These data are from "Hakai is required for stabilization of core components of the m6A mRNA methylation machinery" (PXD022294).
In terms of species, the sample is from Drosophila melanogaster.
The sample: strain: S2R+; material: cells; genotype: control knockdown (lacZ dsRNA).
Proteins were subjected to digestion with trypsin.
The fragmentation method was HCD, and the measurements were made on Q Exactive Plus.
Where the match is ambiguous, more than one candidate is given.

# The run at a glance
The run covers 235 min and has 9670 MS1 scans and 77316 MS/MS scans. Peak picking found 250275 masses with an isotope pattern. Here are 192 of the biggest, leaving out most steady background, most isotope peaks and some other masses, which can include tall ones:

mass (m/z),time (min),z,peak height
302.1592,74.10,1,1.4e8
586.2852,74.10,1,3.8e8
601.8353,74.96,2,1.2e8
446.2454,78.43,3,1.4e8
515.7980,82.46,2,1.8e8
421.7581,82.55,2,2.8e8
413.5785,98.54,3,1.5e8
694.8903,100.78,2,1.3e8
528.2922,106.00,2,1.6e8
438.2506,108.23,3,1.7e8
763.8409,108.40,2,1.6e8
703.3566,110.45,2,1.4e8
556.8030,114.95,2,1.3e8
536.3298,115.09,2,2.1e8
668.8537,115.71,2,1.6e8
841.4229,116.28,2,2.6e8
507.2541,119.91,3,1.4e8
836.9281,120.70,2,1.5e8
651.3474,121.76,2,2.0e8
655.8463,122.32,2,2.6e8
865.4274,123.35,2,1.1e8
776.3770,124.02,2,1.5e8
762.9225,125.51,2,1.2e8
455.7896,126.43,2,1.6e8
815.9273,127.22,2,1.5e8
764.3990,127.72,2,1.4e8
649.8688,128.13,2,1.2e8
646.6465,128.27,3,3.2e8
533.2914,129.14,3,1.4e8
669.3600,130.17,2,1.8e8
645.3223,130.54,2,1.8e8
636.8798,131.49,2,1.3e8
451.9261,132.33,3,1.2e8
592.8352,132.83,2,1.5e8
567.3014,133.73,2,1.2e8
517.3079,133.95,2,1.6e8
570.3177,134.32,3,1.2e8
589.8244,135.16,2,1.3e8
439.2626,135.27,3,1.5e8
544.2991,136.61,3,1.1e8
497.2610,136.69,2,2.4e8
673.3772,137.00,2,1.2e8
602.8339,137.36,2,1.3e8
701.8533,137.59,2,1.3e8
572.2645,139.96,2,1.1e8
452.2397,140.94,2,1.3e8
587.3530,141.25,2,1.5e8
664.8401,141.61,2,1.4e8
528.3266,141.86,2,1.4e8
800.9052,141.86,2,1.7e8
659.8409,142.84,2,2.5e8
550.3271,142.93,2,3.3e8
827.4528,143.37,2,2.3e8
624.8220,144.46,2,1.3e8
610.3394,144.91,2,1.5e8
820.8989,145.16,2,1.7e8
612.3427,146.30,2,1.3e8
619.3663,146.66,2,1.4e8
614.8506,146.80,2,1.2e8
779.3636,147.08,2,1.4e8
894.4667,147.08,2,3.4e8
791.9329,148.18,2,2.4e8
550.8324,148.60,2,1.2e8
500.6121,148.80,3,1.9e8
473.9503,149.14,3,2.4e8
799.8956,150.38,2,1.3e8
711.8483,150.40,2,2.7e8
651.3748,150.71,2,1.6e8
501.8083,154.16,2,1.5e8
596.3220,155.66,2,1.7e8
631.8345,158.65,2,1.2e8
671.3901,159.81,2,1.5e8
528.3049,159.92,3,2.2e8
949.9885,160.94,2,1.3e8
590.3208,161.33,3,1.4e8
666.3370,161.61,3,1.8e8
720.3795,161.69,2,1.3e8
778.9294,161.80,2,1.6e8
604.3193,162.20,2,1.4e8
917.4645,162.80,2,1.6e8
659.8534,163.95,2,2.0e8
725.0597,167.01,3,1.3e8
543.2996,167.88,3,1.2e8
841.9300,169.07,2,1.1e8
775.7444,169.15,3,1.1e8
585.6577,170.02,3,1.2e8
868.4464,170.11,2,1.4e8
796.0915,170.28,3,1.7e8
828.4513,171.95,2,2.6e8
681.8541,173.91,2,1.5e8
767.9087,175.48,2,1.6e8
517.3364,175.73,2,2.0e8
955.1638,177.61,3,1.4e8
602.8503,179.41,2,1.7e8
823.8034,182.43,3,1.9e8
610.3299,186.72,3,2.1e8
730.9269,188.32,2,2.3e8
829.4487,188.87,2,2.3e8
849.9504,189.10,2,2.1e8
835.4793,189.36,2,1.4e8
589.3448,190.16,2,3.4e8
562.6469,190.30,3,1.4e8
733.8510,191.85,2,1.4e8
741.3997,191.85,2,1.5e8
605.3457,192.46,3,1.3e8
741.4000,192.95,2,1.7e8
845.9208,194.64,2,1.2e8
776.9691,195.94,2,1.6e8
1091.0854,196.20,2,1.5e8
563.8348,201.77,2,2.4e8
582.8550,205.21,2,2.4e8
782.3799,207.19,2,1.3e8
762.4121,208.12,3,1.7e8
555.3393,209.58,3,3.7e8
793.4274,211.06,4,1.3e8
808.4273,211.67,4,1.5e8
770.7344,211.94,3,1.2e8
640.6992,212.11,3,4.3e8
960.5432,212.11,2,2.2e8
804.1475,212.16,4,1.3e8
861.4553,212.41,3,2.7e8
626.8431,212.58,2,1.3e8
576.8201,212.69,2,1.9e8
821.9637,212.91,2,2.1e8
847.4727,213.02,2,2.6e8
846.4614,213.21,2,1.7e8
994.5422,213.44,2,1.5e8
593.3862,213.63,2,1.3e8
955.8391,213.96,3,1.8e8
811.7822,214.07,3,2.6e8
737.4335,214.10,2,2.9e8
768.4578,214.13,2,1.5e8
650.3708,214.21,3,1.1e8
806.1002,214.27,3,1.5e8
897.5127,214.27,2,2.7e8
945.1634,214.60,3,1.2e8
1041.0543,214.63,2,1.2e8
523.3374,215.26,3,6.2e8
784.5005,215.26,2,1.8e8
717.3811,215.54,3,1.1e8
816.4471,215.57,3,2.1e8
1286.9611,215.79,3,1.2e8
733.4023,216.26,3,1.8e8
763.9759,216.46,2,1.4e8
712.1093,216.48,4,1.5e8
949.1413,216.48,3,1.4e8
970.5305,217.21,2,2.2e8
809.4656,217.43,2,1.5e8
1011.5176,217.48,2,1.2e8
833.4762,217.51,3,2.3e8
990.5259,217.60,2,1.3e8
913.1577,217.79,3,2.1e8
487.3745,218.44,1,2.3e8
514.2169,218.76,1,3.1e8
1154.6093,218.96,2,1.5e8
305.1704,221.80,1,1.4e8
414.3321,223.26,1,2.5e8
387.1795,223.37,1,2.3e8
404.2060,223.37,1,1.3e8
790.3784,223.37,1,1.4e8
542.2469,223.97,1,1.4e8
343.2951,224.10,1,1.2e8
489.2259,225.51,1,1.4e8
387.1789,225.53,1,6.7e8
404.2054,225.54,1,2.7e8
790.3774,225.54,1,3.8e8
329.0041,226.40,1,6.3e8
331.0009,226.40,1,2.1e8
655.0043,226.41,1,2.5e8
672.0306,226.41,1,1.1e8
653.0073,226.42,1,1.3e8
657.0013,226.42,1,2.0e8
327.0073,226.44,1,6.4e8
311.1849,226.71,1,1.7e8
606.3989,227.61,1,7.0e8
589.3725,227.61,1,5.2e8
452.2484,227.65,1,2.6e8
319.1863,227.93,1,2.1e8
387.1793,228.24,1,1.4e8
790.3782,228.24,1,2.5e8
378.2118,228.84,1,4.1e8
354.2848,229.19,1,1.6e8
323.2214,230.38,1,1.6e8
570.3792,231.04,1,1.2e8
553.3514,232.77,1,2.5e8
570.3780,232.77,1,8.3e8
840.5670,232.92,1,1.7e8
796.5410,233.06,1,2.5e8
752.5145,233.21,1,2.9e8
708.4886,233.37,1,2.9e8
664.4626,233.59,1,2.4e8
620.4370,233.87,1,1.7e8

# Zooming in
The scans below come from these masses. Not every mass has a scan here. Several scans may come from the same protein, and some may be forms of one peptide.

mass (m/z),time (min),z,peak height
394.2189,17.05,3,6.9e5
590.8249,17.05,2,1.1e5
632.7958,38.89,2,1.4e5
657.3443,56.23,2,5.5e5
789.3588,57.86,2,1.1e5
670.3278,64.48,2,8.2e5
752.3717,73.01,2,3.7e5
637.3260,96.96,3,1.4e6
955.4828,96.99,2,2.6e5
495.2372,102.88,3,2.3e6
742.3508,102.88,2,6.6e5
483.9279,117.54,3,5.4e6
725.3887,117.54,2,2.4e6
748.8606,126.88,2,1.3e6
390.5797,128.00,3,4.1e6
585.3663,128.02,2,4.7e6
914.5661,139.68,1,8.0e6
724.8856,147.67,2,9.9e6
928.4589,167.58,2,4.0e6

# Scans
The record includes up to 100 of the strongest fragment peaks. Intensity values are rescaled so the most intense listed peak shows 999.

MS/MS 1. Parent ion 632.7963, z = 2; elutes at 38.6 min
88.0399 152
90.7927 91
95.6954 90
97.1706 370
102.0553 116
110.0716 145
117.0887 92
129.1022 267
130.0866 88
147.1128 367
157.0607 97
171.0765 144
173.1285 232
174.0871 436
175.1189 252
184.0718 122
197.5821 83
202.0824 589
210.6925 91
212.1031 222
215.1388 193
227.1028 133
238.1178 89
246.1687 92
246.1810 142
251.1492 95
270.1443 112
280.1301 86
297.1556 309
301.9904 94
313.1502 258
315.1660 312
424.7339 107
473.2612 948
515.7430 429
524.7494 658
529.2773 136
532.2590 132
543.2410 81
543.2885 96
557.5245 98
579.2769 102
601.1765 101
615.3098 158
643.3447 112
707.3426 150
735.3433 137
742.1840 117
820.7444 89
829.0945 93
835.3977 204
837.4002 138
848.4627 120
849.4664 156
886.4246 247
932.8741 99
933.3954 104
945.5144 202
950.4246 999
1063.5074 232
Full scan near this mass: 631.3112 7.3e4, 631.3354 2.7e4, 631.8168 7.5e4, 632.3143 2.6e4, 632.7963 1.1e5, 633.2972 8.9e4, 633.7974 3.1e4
Possible peptides:
1. NSIDQQM(ox)DAVK | very strong, 99%
Protein: Muscle-specific protein 300 kDa, isoform G (Msp300, M9MRJ4)
Assigned peaks:
950.4246: y8+
202.0824: b2+
174.0871: a2+
147.1128: y1+
315.1660: b3+
297.1556: b3-H2O+
129.1022: y1-H2O+
886.4246: y8-CH4SO+
1063.5074: y9+
835.3977: y7+
88.0399: imm. D
707.3426: y6+
246.1810: y2+
532.2590: y9++
184.0718: b2-H2O+
643.3447: y6-CH4SO+
933.3954: y8-NH3+
579.2769: y5+
130.0866: y1-NH3+

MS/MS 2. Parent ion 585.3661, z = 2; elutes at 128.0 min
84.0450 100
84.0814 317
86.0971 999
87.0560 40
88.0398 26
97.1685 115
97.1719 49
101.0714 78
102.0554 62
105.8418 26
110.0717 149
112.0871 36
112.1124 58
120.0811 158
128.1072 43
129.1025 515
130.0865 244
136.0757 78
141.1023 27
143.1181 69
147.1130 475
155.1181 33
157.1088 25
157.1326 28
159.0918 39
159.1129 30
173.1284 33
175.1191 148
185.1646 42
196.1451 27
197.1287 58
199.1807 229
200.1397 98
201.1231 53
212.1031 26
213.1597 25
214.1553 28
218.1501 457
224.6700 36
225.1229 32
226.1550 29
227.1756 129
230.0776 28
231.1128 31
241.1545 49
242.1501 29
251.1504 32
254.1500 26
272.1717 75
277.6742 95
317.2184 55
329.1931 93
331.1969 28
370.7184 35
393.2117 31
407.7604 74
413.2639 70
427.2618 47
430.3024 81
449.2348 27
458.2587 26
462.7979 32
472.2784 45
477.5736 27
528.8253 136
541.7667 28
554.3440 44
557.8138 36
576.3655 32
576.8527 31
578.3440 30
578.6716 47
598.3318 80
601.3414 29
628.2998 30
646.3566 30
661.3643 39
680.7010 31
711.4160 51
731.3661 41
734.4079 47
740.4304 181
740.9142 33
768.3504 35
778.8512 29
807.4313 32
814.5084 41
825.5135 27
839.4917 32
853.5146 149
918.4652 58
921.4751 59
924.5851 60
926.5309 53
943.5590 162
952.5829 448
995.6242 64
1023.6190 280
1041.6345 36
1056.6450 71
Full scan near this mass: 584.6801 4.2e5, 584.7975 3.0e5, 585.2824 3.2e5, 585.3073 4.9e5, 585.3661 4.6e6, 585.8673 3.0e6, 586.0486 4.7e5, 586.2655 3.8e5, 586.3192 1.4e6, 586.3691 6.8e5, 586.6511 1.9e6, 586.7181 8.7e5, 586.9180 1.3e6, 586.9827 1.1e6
Possible peptides:
1. ILELRDIVAK | very strong, 99%
Protein: Muscle-specific protein 300 kDa, isoform G (Msp300, M9MRJ4)
Assigned peaks:
86.0971: imm. L/I
129.1025: y1-H2O+
147.1130: y1+
218.1501: y2+
952.5829: b8+
84.0814: imm. K-NH3
1023.6190: b9+
130.0865: y1-NH3+
199.1807: a2+
740.4304: b6+
943.5590: y8+
853.5146: b7+
528.8253: y9++
227.1756: b2+
84.0450: imm. E-H2O
200.1397: y2-H2O+
430.3024: y4+
407.7604: y7++
1056.6450: y9+
995.6242: a9+
102.0554: imm. E
924.5851: a8+
317.2184: y3+
926.5309: y8-NH3+
201.1231: y2-NH3+
427.2618: b7++
472.2784: y8++
185.1646: internal IV-CO
814.5084: y7+
112.0871: imm. R-NH3
370.7184: b6++
576.3655: precursor-H2O++
576.8527: precursor-NH3++
88.0398: imm. D
213.1597: internal IV

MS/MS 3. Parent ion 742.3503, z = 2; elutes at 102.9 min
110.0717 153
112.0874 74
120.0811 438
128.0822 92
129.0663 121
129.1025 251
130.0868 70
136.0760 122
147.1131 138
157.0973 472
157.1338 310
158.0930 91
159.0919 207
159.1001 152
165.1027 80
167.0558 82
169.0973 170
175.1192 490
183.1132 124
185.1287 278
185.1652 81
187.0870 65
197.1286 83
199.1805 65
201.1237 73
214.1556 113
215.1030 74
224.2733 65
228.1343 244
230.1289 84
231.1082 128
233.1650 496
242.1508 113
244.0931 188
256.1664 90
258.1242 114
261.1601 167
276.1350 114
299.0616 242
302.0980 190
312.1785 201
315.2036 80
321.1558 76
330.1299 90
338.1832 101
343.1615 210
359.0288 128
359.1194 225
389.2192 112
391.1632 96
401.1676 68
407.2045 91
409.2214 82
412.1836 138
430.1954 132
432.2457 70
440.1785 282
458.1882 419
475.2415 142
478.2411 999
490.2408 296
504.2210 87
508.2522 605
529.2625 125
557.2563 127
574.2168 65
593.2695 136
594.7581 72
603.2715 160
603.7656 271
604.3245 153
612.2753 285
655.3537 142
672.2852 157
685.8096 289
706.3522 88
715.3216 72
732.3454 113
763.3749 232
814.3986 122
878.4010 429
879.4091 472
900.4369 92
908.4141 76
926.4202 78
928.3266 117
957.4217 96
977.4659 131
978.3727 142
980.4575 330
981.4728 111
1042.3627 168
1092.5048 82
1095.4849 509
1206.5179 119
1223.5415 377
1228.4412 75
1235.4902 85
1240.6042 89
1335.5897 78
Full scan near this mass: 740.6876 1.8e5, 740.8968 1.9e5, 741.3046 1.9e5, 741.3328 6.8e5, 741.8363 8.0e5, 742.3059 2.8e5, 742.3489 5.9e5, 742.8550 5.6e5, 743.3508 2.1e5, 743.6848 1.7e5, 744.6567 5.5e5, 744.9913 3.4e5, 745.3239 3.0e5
Possible peptides:
1. IFQDTFQEYHR | very strong, 99%
Protein: Muscle-specific protein 300 kDa, isoform G (Msp300, M9MRJ4)
Assigned peaks:
1095.4849: y8+
233.1650: a2+
175.1192: y1+
879.4091: y6+
120.0811: imm. F
1223.5415: y9+
980.4575: y7+
685.8096: y10++
612.2753: y9++
603.7656: y9-NH3++
312.1785: y2+
261.1601: b2+
603.2715: y9-H2O++
110.0717: imm. H
475.2415: y3+
136.0760: imm. Y
1206.5179: y9-NH3+
732.3454: y5+
389.2192: b3+
391.1632: internal FQD
158.0930: y1-NH3+
112.0874: imm. R-NH3
715.3216: y5-NH3+

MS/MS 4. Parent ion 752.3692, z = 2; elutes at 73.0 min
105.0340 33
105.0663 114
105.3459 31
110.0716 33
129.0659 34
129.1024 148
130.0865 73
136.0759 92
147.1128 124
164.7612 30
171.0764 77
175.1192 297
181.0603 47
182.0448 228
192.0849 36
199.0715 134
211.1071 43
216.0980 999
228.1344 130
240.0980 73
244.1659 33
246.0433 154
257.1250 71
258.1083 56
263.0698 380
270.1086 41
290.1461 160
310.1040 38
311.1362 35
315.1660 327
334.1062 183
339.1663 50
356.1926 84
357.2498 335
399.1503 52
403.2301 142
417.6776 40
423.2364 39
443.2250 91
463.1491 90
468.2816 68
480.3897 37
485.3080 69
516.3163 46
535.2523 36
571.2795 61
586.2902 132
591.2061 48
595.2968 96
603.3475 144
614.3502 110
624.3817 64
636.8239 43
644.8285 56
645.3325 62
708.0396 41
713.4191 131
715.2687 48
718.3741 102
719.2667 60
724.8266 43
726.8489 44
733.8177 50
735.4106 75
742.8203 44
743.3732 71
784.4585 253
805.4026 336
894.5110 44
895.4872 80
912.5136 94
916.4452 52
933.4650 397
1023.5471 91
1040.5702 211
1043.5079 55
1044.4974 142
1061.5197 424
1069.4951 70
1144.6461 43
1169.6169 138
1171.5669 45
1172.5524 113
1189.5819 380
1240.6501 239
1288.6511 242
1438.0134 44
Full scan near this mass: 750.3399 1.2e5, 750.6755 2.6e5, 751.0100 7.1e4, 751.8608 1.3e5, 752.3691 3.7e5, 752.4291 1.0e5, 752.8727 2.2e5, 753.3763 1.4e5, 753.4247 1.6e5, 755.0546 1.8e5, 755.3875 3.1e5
Possible peptides:
1. SQVQQQSDSLIDR | strong, 90%
Protein: Muscle-specific protein 300 kDa, isoform G (Msp300, M9MRJ4)
Assigned peaks:
216.0980: b2+
1061.5197: y9+
933.4650: y8+
1189.5819: y10+
805.4026: y7+
315.1660: b3+
175.1192: y1+
1288.6511: y11+
290.1461: y2+
603.3475: y5+
403.2301: y3+
1044.4974: y9-NH3+
199.0715: b2-NH3+
586.2902: y10-H2O++
228.1344: internal QV
1172.5524: y10-NH3+
718.3741: y6+
595.2968: y10++
443.2250: b4+
356.1926: internal QVQ
743.3732: precursor-H2O++
257.1250: internal QQ
645.3325: y11++ M+1
571.2795: b5+
644.8285: y11++
1043.5079: y9-H2O+
916.4452: y8-NH3+
516.3163: y4+
1171.5669: y10-H2O+

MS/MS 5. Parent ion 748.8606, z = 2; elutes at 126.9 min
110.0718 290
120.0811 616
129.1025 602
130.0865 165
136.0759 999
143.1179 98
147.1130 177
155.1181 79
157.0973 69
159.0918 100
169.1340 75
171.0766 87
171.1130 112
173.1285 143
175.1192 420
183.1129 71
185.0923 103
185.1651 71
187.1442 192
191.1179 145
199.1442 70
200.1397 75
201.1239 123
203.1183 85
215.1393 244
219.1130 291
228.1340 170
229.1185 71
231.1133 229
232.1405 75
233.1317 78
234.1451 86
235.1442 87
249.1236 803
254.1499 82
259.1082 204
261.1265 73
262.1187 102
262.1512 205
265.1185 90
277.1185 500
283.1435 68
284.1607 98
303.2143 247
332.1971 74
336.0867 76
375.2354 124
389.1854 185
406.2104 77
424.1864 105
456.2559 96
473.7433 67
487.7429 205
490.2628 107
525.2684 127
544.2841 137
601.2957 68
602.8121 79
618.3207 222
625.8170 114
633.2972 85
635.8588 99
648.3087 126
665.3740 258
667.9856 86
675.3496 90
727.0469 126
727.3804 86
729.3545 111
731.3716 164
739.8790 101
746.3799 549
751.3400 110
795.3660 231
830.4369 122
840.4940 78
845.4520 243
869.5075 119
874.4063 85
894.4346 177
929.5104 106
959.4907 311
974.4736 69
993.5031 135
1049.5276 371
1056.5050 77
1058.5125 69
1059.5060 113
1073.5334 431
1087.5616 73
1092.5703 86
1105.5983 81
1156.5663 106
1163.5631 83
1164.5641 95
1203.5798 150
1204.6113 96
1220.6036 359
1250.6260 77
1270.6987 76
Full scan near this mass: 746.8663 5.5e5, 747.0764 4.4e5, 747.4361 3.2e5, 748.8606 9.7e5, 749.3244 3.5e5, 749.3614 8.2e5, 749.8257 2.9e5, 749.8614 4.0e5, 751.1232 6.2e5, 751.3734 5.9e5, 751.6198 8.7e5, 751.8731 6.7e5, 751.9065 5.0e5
Possible peptides:
1. (ac)-AYFNNVQQDISR | moderate, 80%
2. another sequence or form | very weak, 20%
Protein: Muscle-specific protein 300 kDa, isoform G (Msp300, M9MRJ4), if the peptide is right
Assigned peaks:
136.0759: imm. Y
249.1236: a2+
120.0811: imm. F
746.3799: y6+
277.1185: b2+
1073.5334: y9+
175.1192: y1+
1220.6036: y10+
959.4907: y8+
845.4520: y7+
618.3207: y5+
262.1512: y2+
259.1082: b2-H2O+
228.1340: internal VQ
1203.5798: y10-NH3+
173.1285: internal IS-CO
375.2354: y3+
201.1239: internal IS
729.3545: y6-NH3+
751.3400: b6+
490.2628: y4+
424.1864: b3+
262.1187: internal FN
1056.5050: y9-NH3+
200.1397: internal VQ-CO
229.1185: internal DI
183.1129: internal IS-H2O
601.2957: y5-NH3+

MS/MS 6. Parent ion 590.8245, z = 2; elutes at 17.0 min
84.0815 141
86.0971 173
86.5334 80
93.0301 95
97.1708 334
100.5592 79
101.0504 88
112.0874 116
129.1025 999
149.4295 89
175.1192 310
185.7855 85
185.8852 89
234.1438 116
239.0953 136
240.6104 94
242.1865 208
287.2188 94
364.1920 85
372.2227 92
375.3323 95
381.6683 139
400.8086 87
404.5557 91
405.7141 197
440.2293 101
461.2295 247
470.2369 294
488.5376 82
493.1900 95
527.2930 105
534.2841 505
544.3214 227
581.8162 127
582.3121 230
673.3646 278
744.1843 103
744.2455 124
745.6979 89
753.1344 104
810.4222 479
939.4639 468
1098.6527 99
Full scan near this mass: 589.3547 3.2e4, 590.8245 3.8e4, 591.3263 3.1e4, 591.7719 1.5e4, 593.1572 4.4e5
Possible peptides:
1. LKEHEQIQR | weak, 50%
2. IKEHEQIQR | weak, 50%
The I/L forms fit the peaks equally well.
Protein: Muscle-specific protein 300 kDa, isoform G (Msp300, M9MRJ4)
Assigned peaks, taking the likeliest candidate:
534.2841: y8++
810.4222: y6+
939.4639: y7+
175.1192: y1+
470.2369: y7++
673.3646: y5+
461.2295: y7-H2O++
582.3121: precursor-NH3++
544.3214: y4+
242.1865: b2+
405.7141: y6++
86.0971: imm. L/I
84.0815: imm. K-NH3
581.8162: precursor-H2O++
112.0874: imm. R-NH3
527.2930: y4-NH3+

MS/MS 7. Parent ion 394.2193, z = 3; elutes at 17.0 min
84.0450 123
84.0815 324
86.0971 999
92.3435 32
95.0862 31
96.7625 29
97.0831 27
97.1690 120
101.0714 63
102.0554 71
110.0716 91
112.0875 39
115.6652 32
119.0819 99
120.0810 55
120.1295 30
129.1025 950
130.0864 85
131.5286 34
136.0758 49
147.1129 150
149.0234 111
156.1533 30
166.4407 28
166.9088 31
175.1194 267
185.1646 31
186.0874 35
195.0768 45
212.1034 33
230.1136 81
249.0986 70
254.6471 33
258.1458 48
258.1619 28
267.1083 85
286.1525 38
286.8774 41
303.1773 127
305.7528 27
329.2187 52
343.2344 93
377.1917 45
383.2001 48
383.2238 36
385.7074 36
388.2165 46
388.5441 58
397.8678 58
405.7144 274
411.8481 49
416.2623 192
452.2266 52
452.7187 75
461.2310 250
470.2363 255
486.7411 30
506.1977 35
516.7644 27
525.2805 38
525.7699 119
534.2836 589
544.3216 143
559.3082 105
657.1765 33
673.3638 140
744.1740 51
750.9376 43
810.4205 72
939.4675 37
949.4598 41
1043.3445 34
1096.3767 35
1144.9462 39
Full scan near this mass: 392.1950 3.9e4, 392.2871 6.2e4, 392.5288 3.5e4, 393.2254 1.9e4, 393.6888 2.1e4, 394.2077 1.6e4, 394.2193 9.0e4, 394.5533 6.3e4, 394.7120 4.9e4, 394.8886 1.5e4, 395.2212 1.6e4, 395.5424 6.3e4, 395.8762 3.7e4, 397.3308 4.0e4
Possible peptides:
1. LKEHEQIQR | weak, 50%
2. IKEHEQIQR | weak, 50%
The I/L forms fit the peaks equally well.
Protein: Muscle-specific protein 300 kDa, isoform G (Msp300, M9MRJ4)
Assigned peaks, taking the likeliest candidate:
86.0971: imm. L/I
534.2836: y8++
84.0815: imm. K-NH3
405.7144: y6++
175.1194: y1+
470.2363: y7++
461.2310: y7-H2O++
416.2623: y3+
544.3216: y4+
673.3638: y5+
303.1773: y2+
84.0450: imm. E-H2O
525.7699: y8-NH3++
343.2344: a3+
110.0716: imm. H
267.1083: internal EH
810.4205: y6+
102.0554: imm. E
249.0986: internal EH-H2O
101.0714: imm. Q
388.5441: precursor-NH3+++
258.1458: internal KE
383.2001: b6++
388.2165: precursor-H2O+++
112.0875: imm. R-NH3
525.2805: y8-H2O++
286.1525: y2-NH3+
939.4675: y7+
254.6471: b4++

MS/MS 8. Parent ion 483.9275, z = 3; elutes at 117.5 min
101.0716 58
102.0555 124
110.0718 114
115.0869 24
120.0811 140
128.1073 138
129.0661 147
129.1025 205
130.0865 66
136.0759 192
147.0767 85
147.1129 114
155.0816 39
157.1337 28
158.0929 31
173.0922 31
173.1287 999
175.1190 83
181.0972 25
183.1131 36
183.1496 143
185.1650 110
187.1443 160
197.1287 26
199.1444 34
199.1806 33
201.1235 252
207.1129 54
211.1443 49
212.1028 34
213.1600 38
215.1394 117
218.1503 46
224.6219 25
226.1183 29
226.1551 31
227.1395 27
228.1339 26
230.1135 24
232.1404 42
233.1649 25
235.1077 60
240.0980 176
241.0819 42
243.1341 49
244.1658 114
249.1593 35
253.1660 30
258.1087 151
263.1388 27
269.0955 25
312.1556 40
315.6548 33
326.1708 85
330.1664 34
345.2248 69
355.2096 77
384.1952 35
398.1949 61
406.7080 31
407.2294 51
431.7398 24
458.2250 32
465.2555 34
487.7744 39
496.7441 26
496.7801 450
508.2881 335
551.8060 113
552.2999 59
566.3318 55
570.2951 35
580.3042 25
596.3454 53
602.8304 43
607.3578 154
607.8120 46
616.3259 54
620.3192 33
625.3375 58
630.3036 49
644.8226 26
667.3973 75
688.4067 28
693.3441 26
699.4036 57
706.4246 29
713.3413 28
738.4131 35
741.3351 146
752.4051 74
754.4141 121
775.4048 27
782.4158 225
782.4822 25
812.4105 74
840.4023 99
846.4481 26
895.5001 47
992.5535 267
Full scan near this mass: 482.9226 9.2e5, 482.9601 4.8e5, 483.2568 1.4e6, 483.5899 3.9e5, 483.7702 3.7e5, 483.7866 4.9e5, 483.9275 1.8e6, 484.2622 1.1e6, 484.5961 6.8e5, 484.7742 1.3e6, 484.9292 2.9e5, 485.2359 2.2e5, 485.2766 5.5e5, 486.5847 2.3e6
Possible peptides:
1. SLEQPLDALQHAK | very strong, 99%
Protein: Muscle-specific protein 300 kDa, isoform G (Msp300, M9MRJ4)
Assigned peaks:
173.1287: a2+
496.7801: y9++
992.5535: y9+
201.1235: b2+
782.4158: y7+
129.1025: y1-H2O+
102.0555: imm. E
110.0718: imm. H
147.1129: y1+
551.8060: y10-H2O++
326.1708: internal PLD
355.2096: y3+
130.0865: y1-NH3+
552.2999: y10-NH3++
101.0716: imm. Q
625.3375: y11++
616.3259: y11-H2O++
895.5001: y8+
607.8120: b11-H2O++
218.1503: y2+
312.1556: b3-H2O+
487.7744: y9-H2O++
183.1131: b2-H2O+
330.1664: b3+
465.2555: y4-H2O+
458.2250: b4+

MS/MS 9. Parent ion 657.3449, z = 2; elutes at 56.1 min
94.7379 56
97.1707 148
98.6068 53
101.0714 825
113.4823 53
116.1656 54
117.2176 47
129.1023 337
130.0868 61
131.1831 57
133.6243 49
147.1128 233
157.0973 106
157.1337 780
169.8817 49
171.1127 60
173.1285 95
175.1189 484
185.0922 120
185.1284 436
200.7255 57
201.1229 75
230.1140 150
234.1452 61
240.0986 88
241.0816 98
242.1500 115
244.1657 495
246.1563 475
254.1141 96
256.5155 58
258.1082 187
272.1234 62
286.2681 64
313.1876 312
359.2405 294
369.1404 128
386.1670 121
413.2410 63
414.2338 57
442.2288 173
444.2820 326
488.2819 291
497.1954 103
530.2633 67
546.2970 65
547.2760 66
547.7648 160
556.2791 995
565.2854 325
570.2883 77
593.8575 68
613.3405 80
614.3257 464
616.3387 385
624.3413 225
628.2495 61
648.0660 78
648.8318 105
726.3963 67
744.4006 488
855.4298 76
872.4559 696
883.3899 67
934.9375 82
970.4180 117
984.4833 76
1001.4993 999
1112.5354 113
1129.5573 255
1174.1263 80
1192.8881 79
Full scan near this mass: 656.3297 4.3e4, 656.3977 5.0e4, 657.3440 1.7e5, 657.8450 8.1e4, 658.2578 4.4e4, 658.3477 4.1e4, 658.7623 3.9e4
Possible peptides:
1. ALQEQQQELAR | very strong, 99%
Protein: Muscle-specific protein 300 kDa, isoform G (Msp300, M9MRJ4)
Assigned peaks:
1001.4993: y8+
556.2791: y9-H2O++
101.0714: imm. Q
157.1337: a2+
872.4559: y7+
744.4006: y6+
175.1189: y1+
246.1563: y2+
185.1284: b2+
616.3387: y5+
565.2854: y9++
313.1876: b3+
359.2405: y3+
488.2819: y4+
1129.5573: y9+
258.1082: internal QE
442.2288: b4+
230.1140: internal QE-CO
386.1670: internal QEQ
242.1500: internal LQ
1112.5354: y9-NH3+
648.8318: precursor-NH3++
240.0986: internal QE-H2O
570.2883: b5+
855.4298: y7-NH3+
984.4833: y8-NH3+
726.3963: y6-H2O+
414.2338: a4+

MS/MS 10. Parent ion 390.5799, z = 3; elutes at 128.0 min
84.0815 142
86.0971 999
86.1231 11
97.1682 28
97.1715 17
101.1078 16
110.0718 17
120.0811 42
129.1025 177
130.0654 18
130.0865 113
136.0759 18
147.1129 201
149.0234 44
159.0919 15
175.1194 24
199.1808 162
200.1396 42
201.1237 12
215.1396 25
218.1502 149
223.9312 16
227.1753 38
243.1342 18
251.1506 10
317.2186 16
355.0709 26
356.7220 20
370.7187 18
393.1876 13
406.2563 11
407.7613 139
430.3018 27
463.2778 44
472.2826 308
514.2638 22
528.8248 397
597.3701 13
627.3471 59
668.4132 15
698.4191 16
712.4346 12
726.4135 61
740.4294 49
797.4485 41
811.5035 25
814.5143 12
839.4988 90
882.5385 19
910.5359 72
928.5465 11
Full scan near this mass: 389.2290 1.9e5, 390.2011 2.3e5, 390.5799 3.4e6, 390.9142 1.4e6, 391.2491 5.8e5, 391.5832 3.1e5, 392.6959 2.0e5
Same neutral mass as scan 2, in a different charge state and at about the same time. Shared peaks include that scan's y1+, y2+, y3+, y4+, y7+, y7++, y8++ and y9++.
Possible peptides:
1. ILELRDIVAK | very strong, 99%
Protein: Muscle-specific protein 300 kDa, isoform G (Msp300, M9MRJ4)
Assigned peaks:
86.0971: imm. L/I
528.8248: y9++
472.2826: y8++
147.1129: y1+
129.1025: y1-H2O+
199.1808: a2+
218.1502: y2+
84.0815: imm. K-NH3
407.7613: y7++
130.0865: y1-NH3+
740.4294: b6+
463.2778: y8-H2O++
200.1396: y2-H2O+
227.1753: b2+
430.3018: y4+
215.1396: internal LE-CO
514.2638: internal ELRD
243.1342: internal LE
370.7187: b6++
317.2186: y3+
101.1078: imm. K
814.5143: y7+
201.1237: y2-NH3+
712.4346: a6+

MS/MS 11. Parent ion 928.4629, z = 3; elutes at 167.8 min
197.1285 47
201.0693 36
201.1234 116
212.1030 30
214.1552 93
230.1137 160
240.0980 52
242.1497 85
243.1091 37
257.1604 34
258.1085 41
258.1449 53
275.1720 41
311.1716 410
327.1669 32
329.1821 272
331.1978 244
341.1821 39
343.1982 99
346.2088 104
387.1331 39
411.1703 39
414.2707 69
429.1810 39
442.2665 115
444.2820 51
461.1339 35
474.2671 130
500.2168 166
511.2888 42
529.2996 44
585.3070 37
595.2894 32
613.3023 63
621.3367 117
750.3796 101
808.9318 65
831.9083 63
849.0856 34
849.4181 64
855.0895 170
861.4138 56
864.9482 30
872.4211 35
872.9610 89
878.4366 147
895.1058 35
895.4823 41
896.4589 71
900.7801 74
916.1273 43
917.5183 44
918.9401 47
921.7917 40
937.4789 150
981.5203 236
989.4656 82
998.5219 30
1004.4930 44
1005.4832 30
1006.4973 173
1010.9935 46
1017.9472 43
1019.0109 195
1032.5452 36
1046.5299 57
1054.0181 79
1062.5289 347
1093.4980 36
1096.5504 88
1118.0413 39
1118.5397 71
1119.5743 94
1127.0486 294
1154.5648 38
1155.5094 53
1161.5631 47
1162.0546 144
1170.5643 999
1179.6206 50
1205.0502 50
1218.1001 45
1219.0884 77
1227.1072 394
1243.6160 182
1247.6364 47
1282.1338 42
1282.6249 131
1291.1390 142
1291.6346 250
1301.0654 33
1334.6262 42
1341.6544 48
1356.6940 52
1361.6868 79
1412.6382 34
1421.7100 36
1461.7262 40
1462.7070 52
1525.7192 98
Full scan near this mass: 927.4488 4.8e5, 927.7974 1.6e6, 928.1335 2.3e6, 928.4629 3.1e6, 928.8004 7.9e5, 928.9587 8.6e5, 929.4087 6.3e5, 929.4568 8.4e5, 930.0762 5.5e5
Possible peptides:
1. VTQLSESYEQRVNQLQQEFGAAQK selected as M+2 | very strong, 99%
Protein: Muscle-specific protein 300 kDa, isoform G (Msp300, M9MRJ4)
Assigned peaks:
1170.5643: y20++
311.1716: y6++
1227.1072: y21++
1062.5289: y18++
1127.0486: y19++
329.1821: b3+
1291.6346: y22++ M+1
1019.0109: y17++
1006.4973: y9+
230.1137: internal TQ
937.4789: y16++
878.4366: y8+
1162.0546: y20-NH3++
1291.1390: y22++
1282.6249: y22-NH3++
474.2671: y5+
621.3367: y6+
201.1234: b2+
442.2665: b4+
346.2088: y3+
750.3796: y7+
343.1982: internal TQL
1119.5743: y10+
214.1552: internal QL-CO
872.9610: y15++
242.1497: internal QL
989.4656: y9-NH3+
1054.0181: y18-NH3++
1361.6868: y12+
1118.5397: y19-NH3++
414.2707: a4+
808.9318: y14++
831.9083: b14++
861.4138: y8-NH3+
258.1449: y2-NH3+
240.0980: internal EQ-H2O
1341.6544: y23++
1161.5631: y20-H2O++
1247.6364: y11+
1218.1001: y21-H2O++
529.2996: b5+
511.2888: b5-H2O+
1282.1338: y22-H2O++
258.1085: internal EQ
275.1720: y2+
921.7917: precursor-H2O+++
1118.0413: y19-H2O++
1154.5648: b19++
243.1091: internal NQ
257.1604: y2-H2O+
212.1030: internal TQ-H2O

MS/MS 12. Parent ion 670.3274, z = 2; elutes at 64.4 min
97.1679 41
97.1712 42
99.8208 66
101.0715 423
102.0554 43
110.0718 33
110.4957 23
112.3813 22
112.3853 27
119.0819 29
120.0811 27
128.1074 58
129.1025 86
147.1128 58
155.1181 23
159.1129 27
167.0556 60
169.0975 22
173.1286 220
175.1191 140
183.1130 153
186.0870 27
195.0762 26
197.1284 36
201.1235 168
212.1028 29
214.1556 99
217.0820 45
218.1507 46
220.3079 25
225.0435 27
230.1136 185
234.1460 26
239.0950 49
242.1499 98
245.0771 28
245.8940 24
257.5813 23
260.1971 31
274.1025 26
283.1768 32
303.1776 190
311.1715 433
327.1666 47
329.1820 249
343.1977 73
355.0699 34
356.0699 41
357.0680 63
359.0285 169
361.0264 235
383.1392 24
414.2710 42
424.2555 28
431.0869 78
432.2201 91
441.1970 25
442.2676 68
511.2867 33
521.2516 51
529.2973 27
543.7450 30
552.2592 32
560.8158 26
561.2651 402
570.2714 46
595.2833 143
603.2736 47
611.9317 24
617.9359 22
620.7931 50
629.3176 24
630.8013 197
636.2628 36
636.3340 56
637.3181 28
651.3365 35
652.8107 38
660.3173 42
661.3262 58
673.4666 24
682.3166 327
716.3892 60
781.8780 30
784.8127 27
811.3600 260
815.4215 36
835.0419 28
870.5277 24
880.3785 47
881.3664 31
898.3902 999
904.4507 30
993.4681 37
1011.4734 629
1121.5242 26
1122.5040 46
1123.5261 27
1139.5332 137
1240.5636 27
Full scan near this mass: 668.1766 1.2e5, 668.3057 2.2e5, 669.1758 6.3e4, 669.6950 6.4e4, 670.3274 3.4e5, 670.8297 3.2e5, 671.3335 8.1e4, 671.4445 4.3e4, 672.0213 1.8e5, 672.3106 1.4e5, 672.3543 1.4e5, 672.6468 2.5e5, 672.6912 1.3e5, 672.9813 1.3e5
Possible peptides:
1. VTQLSESYEQR | very strong, 99%
Protein: Muscle-specific protein 300 kDa, isoform G (Msp300, M9MRJ4)
Assigned peaks:
898.3902: y7+
1011.4734: y8+
311.1715: b3-H2O+
101.0715: imm. Q
561.2651: y9-H2O++
682.3166: y5+
811.3600: y6+
329.1820: b3+
173.1286: a2+
303.1776: y2+
230.1136: internal TQ
201.1235: b2+
183.1130: b2-H2O+
595.2833: y4+
175.1191: y1+
1139.5332: y9+
214.1556: internal QL-CO
242.1499: internal QL
432.2201: y3+
343.1977: internal TQL
442.2676: b4+
661.3262: precursor-H2O++
620.7931: y10++
880.3785: y7-H2O+
570.2714: y9++
1122.5040: y9-NH3+
217.0820: internal SE
102.0554: imm. E
414.2710: a4+
993.4681: y8-H2O+
511.2867: b5-H2O+
881.3664: y7-NH3+
212.1028: internal TQ-H2O
424.2555: b4-H2O+
529.2973: b5+
1121.5242: y9-H2O+

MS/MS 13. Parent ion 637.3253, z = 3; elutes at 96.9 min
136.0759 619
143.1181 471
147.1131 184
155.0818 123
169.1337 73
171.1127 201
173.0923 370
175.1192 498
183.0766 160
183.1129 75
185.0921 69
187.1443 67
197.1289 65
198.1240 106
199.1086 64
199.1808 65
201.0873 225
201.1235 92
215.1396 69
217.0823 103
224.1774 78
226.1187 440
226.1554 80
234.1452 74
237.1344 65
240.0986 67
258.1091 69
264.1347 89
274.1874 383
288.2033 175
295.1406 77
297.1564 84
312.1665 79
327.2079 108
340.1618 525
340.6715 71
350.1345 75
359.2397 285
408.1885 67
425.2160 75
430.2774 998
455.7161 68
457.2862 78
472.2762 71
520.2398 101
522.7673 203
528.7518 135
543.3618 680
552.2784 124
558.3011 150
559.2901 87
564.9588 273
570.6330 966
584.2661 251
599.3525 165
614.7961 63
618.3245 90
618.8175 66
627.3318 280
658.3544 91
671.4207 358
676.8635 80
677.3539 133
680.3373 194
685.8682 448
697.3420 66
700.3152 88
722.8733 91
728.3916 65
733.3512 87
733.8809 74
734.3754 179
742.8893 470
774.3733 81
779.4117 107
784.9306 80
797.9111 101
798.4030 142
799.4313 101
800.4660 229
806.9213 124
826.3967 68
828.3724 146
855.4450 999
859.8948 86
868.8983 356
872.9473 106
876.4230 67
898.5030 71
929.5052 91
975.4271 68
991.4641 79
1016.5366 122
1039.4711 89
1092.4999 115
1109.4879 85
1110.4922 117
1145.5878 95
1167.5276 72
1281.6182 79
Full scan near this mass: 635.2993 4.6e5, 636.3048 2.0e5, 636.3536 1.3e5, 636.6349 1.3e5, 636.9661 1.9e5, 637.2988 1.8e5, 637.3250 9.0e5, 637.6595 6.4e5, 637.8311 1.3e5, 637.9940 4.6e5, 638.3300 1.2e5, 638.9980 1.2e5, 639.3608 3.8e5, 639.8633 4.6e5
Possible peptides:
1. EAPQNPKESEEQLAALR | very strong, 99%
Protein: Muscle-specific protein 300 kDa, isoform G (Msp300, M9MRJ4)
Assigned peaks:
855.4450: y15++
430.2774: y4+
570.6330: y15+++
543.3618: y5+
340.1618: internal PQN
175.1192: y1+
742.8893: y13++
685.8682: y12++
226.1187: internal PQ
173.0923: a2+
671.4207: y6+
359.2397: y3+
800.4660: y7+
201.0873: b2+
734.3754: y13-NH3++
288.2033: y2+
183.0766: b2-H2O+
798.4030: y14-NH3++
677.3539: y12-NH3++
806.9213: y14++
1016.5366: y9+
1092.4999: b10-H2O+
198.1240: internal PQ-CO
217.0823: internal ES
797.9111: y14-H2O++
1145.5878: y10+
929.5052: y8+
700.3152: internal PKESEE
297.1564: internal APQ
676.8635: y12-H2O++
226.1554: internal PK
733.8809: y13-H2O++
258.1091: internal EQ
876.4230: b8-H2O+
240.0986: internal EQ-H2O
408.1885: b4-H2O+

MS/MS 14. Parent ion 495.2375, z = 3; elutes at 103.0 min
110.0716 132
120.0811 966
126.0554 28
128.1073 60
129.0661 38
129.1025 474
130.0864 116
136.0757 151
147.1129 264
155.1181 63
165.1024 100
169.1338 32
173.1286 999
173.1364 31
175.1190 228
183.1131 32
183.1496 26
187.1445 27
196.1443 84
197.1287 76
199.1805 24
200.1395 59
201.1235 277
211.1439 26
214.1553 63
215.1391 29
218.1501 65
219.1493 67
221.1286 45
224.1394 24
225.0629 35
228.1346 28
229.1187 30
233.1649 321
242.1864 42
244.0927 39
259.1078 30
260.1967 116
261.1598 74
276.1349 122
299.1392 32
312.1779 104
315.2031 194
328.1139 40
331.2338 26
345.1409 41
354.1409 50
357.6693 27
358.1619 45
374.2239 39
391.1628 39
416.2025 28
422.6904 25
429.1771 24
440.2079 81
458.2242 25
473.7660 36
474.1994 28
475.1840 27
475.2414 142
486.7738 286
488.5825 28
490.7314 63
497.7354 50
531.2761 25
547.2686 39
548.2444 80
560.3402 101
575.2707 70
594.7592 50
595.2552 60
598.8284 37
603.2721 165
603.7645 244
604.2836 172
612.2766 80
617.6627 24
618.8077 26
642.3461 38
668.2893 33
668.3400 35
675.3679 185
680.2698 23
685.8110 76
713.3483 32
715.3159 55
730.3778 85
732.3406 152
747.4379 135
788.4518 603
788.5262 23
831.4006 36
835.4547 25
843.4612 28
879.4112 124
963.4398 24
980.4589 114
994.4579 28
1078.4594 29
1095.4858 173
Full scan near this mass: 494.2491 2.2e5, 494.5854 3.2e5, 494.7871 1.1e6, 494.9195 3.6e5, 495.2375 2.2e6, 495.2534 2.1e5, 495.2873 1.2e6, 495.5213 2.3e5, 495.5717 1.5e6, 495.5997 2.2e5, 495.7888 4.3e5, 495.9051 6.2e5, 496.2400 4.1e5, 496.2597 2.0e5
Same neutral mass as scan 3, at another charge and at about the same time. Recurring here: scan 3's y2+, y3+, y5+, y6+, y7+, y8+, y9++ and y10++.
Possible peptides:
1. IFQDTFQEYHR | very strong, 99%
Protein: Muscle-specific protein 300 kDa, isoform G (Msp300, M9MRJ4)
Assigned peaks:
120.0811: imm. F
233.1649: a2+
603.7645: y9-NH3++
175.1190: y1+
1095.4858: y8+
604.2836: y4+
603.2721: y9-H2O++
732.3406: y5+
136.0757: imm. Y
475.2414: y3+
110.0716: imm. H
879.4112: y6+
980.4589: y7+
312.1779: y2+
440.2079: y6++
612.2766: y9++
548.2444: y8++
685.8110: y10++
261.1598: b2+
490.7314: y7++
715.3159: y5-NH3+
358.1619: y5-NH3++
345.1409: internal QDT
391.1628: internal FQD
1078.4594: y8-NH3+
357.6693: y5-H2O++
963.4398: y7-NH3+
Likely interfering peptide: SILDTQLAK (2+, m/z 494.79): y1+ 147.1129, b2+ 201.1235, y2+ 218.1501, y3+ 331.2338, y5+ 560.3402, y6+ 675.3679, y7+ 788.4518

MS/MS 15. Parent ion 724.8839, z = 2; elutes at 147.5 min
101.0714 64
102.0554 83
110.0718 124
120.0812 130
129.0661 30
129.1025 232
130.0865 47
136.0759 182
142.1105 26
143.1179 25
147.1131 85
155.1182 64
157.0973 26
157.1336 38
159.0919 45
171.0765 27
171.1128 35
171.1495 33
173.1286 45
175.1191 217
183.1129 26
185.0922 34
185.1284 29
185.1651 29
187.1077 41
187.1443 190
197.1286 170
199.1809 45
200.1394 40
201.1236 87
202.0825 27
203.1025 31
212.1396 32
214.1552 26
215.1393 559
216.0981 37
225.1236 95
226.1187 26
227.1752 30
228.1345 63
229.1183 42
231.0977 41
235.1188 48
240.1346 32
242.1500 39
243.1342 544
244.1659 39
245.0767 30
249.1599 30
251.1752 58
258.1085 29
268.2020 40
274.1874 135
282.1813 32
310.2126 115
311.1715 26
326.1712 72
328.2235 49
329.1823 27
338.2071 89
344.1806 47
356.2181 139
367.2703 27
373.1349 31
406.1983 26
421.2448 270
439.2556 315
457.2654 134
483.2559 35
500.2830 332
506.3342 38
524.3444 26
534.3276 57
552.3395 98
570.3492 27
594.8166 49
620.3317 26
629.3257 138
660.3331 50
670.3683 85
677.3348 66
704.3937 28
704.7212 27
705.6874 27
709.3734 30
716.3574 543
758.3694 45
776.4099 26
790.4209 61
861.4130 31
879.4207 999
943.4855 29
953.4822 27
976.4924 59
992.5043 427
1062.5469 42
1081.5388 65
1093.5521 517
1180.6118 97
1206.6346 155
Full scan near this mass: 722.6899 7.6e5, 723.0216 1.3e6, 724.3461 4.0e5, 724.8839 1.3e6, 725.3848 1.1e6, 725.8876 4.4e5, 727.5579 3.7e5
Possible peptides:
1. ELLTLYSEPEVR | very strong, 99%
Protein: Muscle-specific protein 300 kDa, isoform G (Msp300, M9MRJ4)
Assigned peaks:
879.4207: y7+
215.1393: a2+
243.1342: b2+
716.3574: y6+
1093.5521: y9+
992.5043: y8+
500.2830: y4+
439.2556: b4-H2O+
175.1191: y1+
136.0759: imm. Y
1206.6346: y10+
356.2181: b3+
629.3257: y5+
274.1874: y2+
457.2654: b4+
552.3395: b5-H2O+
225.1236: b2-H2O+
338.2071: b3-H2O+
201.1236: internal EV-CO
102.0554: a1+
326.1712: internal PEV
594.8166: y10-H2O++
328.2235: a3+
199.1809: internal LL-CO
229.1183: internal EV
483.2559: y4-NH3+
861.4130: y7-H2O+
227.1752: internal LL
570.3492: b5+

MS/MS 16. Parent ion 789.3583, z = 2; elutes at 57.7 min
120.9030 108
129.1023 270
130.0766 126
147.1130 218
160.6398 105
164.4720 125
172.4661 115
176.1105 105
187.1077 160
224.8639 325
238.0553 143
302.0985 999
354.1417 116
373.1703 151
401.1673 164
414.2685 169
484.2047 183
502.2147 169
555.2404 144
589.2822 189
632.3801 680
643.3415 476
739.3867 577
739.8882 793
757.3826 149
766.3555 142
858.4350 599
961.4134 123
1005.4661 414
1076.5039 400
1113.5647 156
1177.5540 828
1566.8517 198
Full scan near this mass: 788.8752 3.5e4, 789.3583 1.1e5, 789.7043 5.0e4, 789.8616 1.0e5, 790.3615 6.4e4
Possible peptides:
1. DADVTAM(ox)TNPEQAAK | very strong, 99%
Protein: Muscle-specific protein 300 kDa, isoform G (Msp300, M9MRJ4)
Assigned peaks:
302.0985: b3+
1177.5540: y11+
858.4350: y8+
643.3415: y6+
1005.4661: y9+
1076.5039: y10+
129.1023: y1-H2O+
147.1130: y1+
589.2822: y11++
484.2047: b5-H2O+
502.2147: b5+
401.1673: b4+
373.1703: a4+
757.3826: y7+
555.2404: b6-H2O+

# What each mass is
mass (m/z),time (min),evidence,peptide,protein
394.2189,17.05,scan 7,LKEHEQIQR (I or L uncertain),Msp300
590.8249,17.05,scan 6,LKEHEQIQR (I or L uncertain),Msp300
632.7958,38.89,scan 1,NSIDQQM(ox)DAVK,Msp300
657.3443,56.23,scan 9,ALQEQQQELAR,Msp300
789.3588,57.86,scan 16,DADVTAM(ox)TNPEQAAK,Msp300
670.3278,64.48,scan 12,VTQLSESYEQR,Msp300
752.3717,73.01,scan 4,SQVQQQSDSLIDR,Msp300
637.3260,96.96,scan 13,EAPQNPKESEEQLAALR,Msp300
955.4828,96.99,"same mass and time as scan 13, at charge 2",EAPQNPKESEEQLAALR,Msp300
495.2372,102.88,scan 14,IFQDTFQEYHR,Msp300
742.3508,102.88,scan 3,IFQDTFQEYHR,Msp300
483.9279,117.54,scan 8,SLEQPLDALQHAK,Msp300
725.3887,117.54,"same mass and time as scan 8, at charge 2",SLEQPLDALQHAK,Msp300
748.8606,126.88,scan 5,(ac)-AYFNNVQQDISR (uncertain),"Msp300, if the peptide is right"
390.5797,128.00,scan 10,ILELRDIVAK,Msp300
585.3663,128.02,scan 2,ILELRDIVAK,Msp300
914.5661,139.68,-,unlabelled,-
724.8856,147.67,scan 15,ELLTLYSEPEVR,Msp300
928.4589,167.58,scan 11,VTQLSESYEQRVNQLQQEFGAAQK selected as M+2,Msp300

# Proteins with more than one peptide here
- Scans 1, 2, 3, 4, 6, 7, 8, 9, 10, 11, 12, 13, 14, 15 and 16: 12 peptides of Muscle-specific protein 300 kDa, isoform G (Msp300, M9MRJ4). These scans cover residues 12085-12108, 12121-12130, 12199-12215, 12262-12272, 12431-12441, 12479-12502, 12617-12631, 12657-12681 and 12742-12750 of its 13540 residues. Scan 5 may belong here too.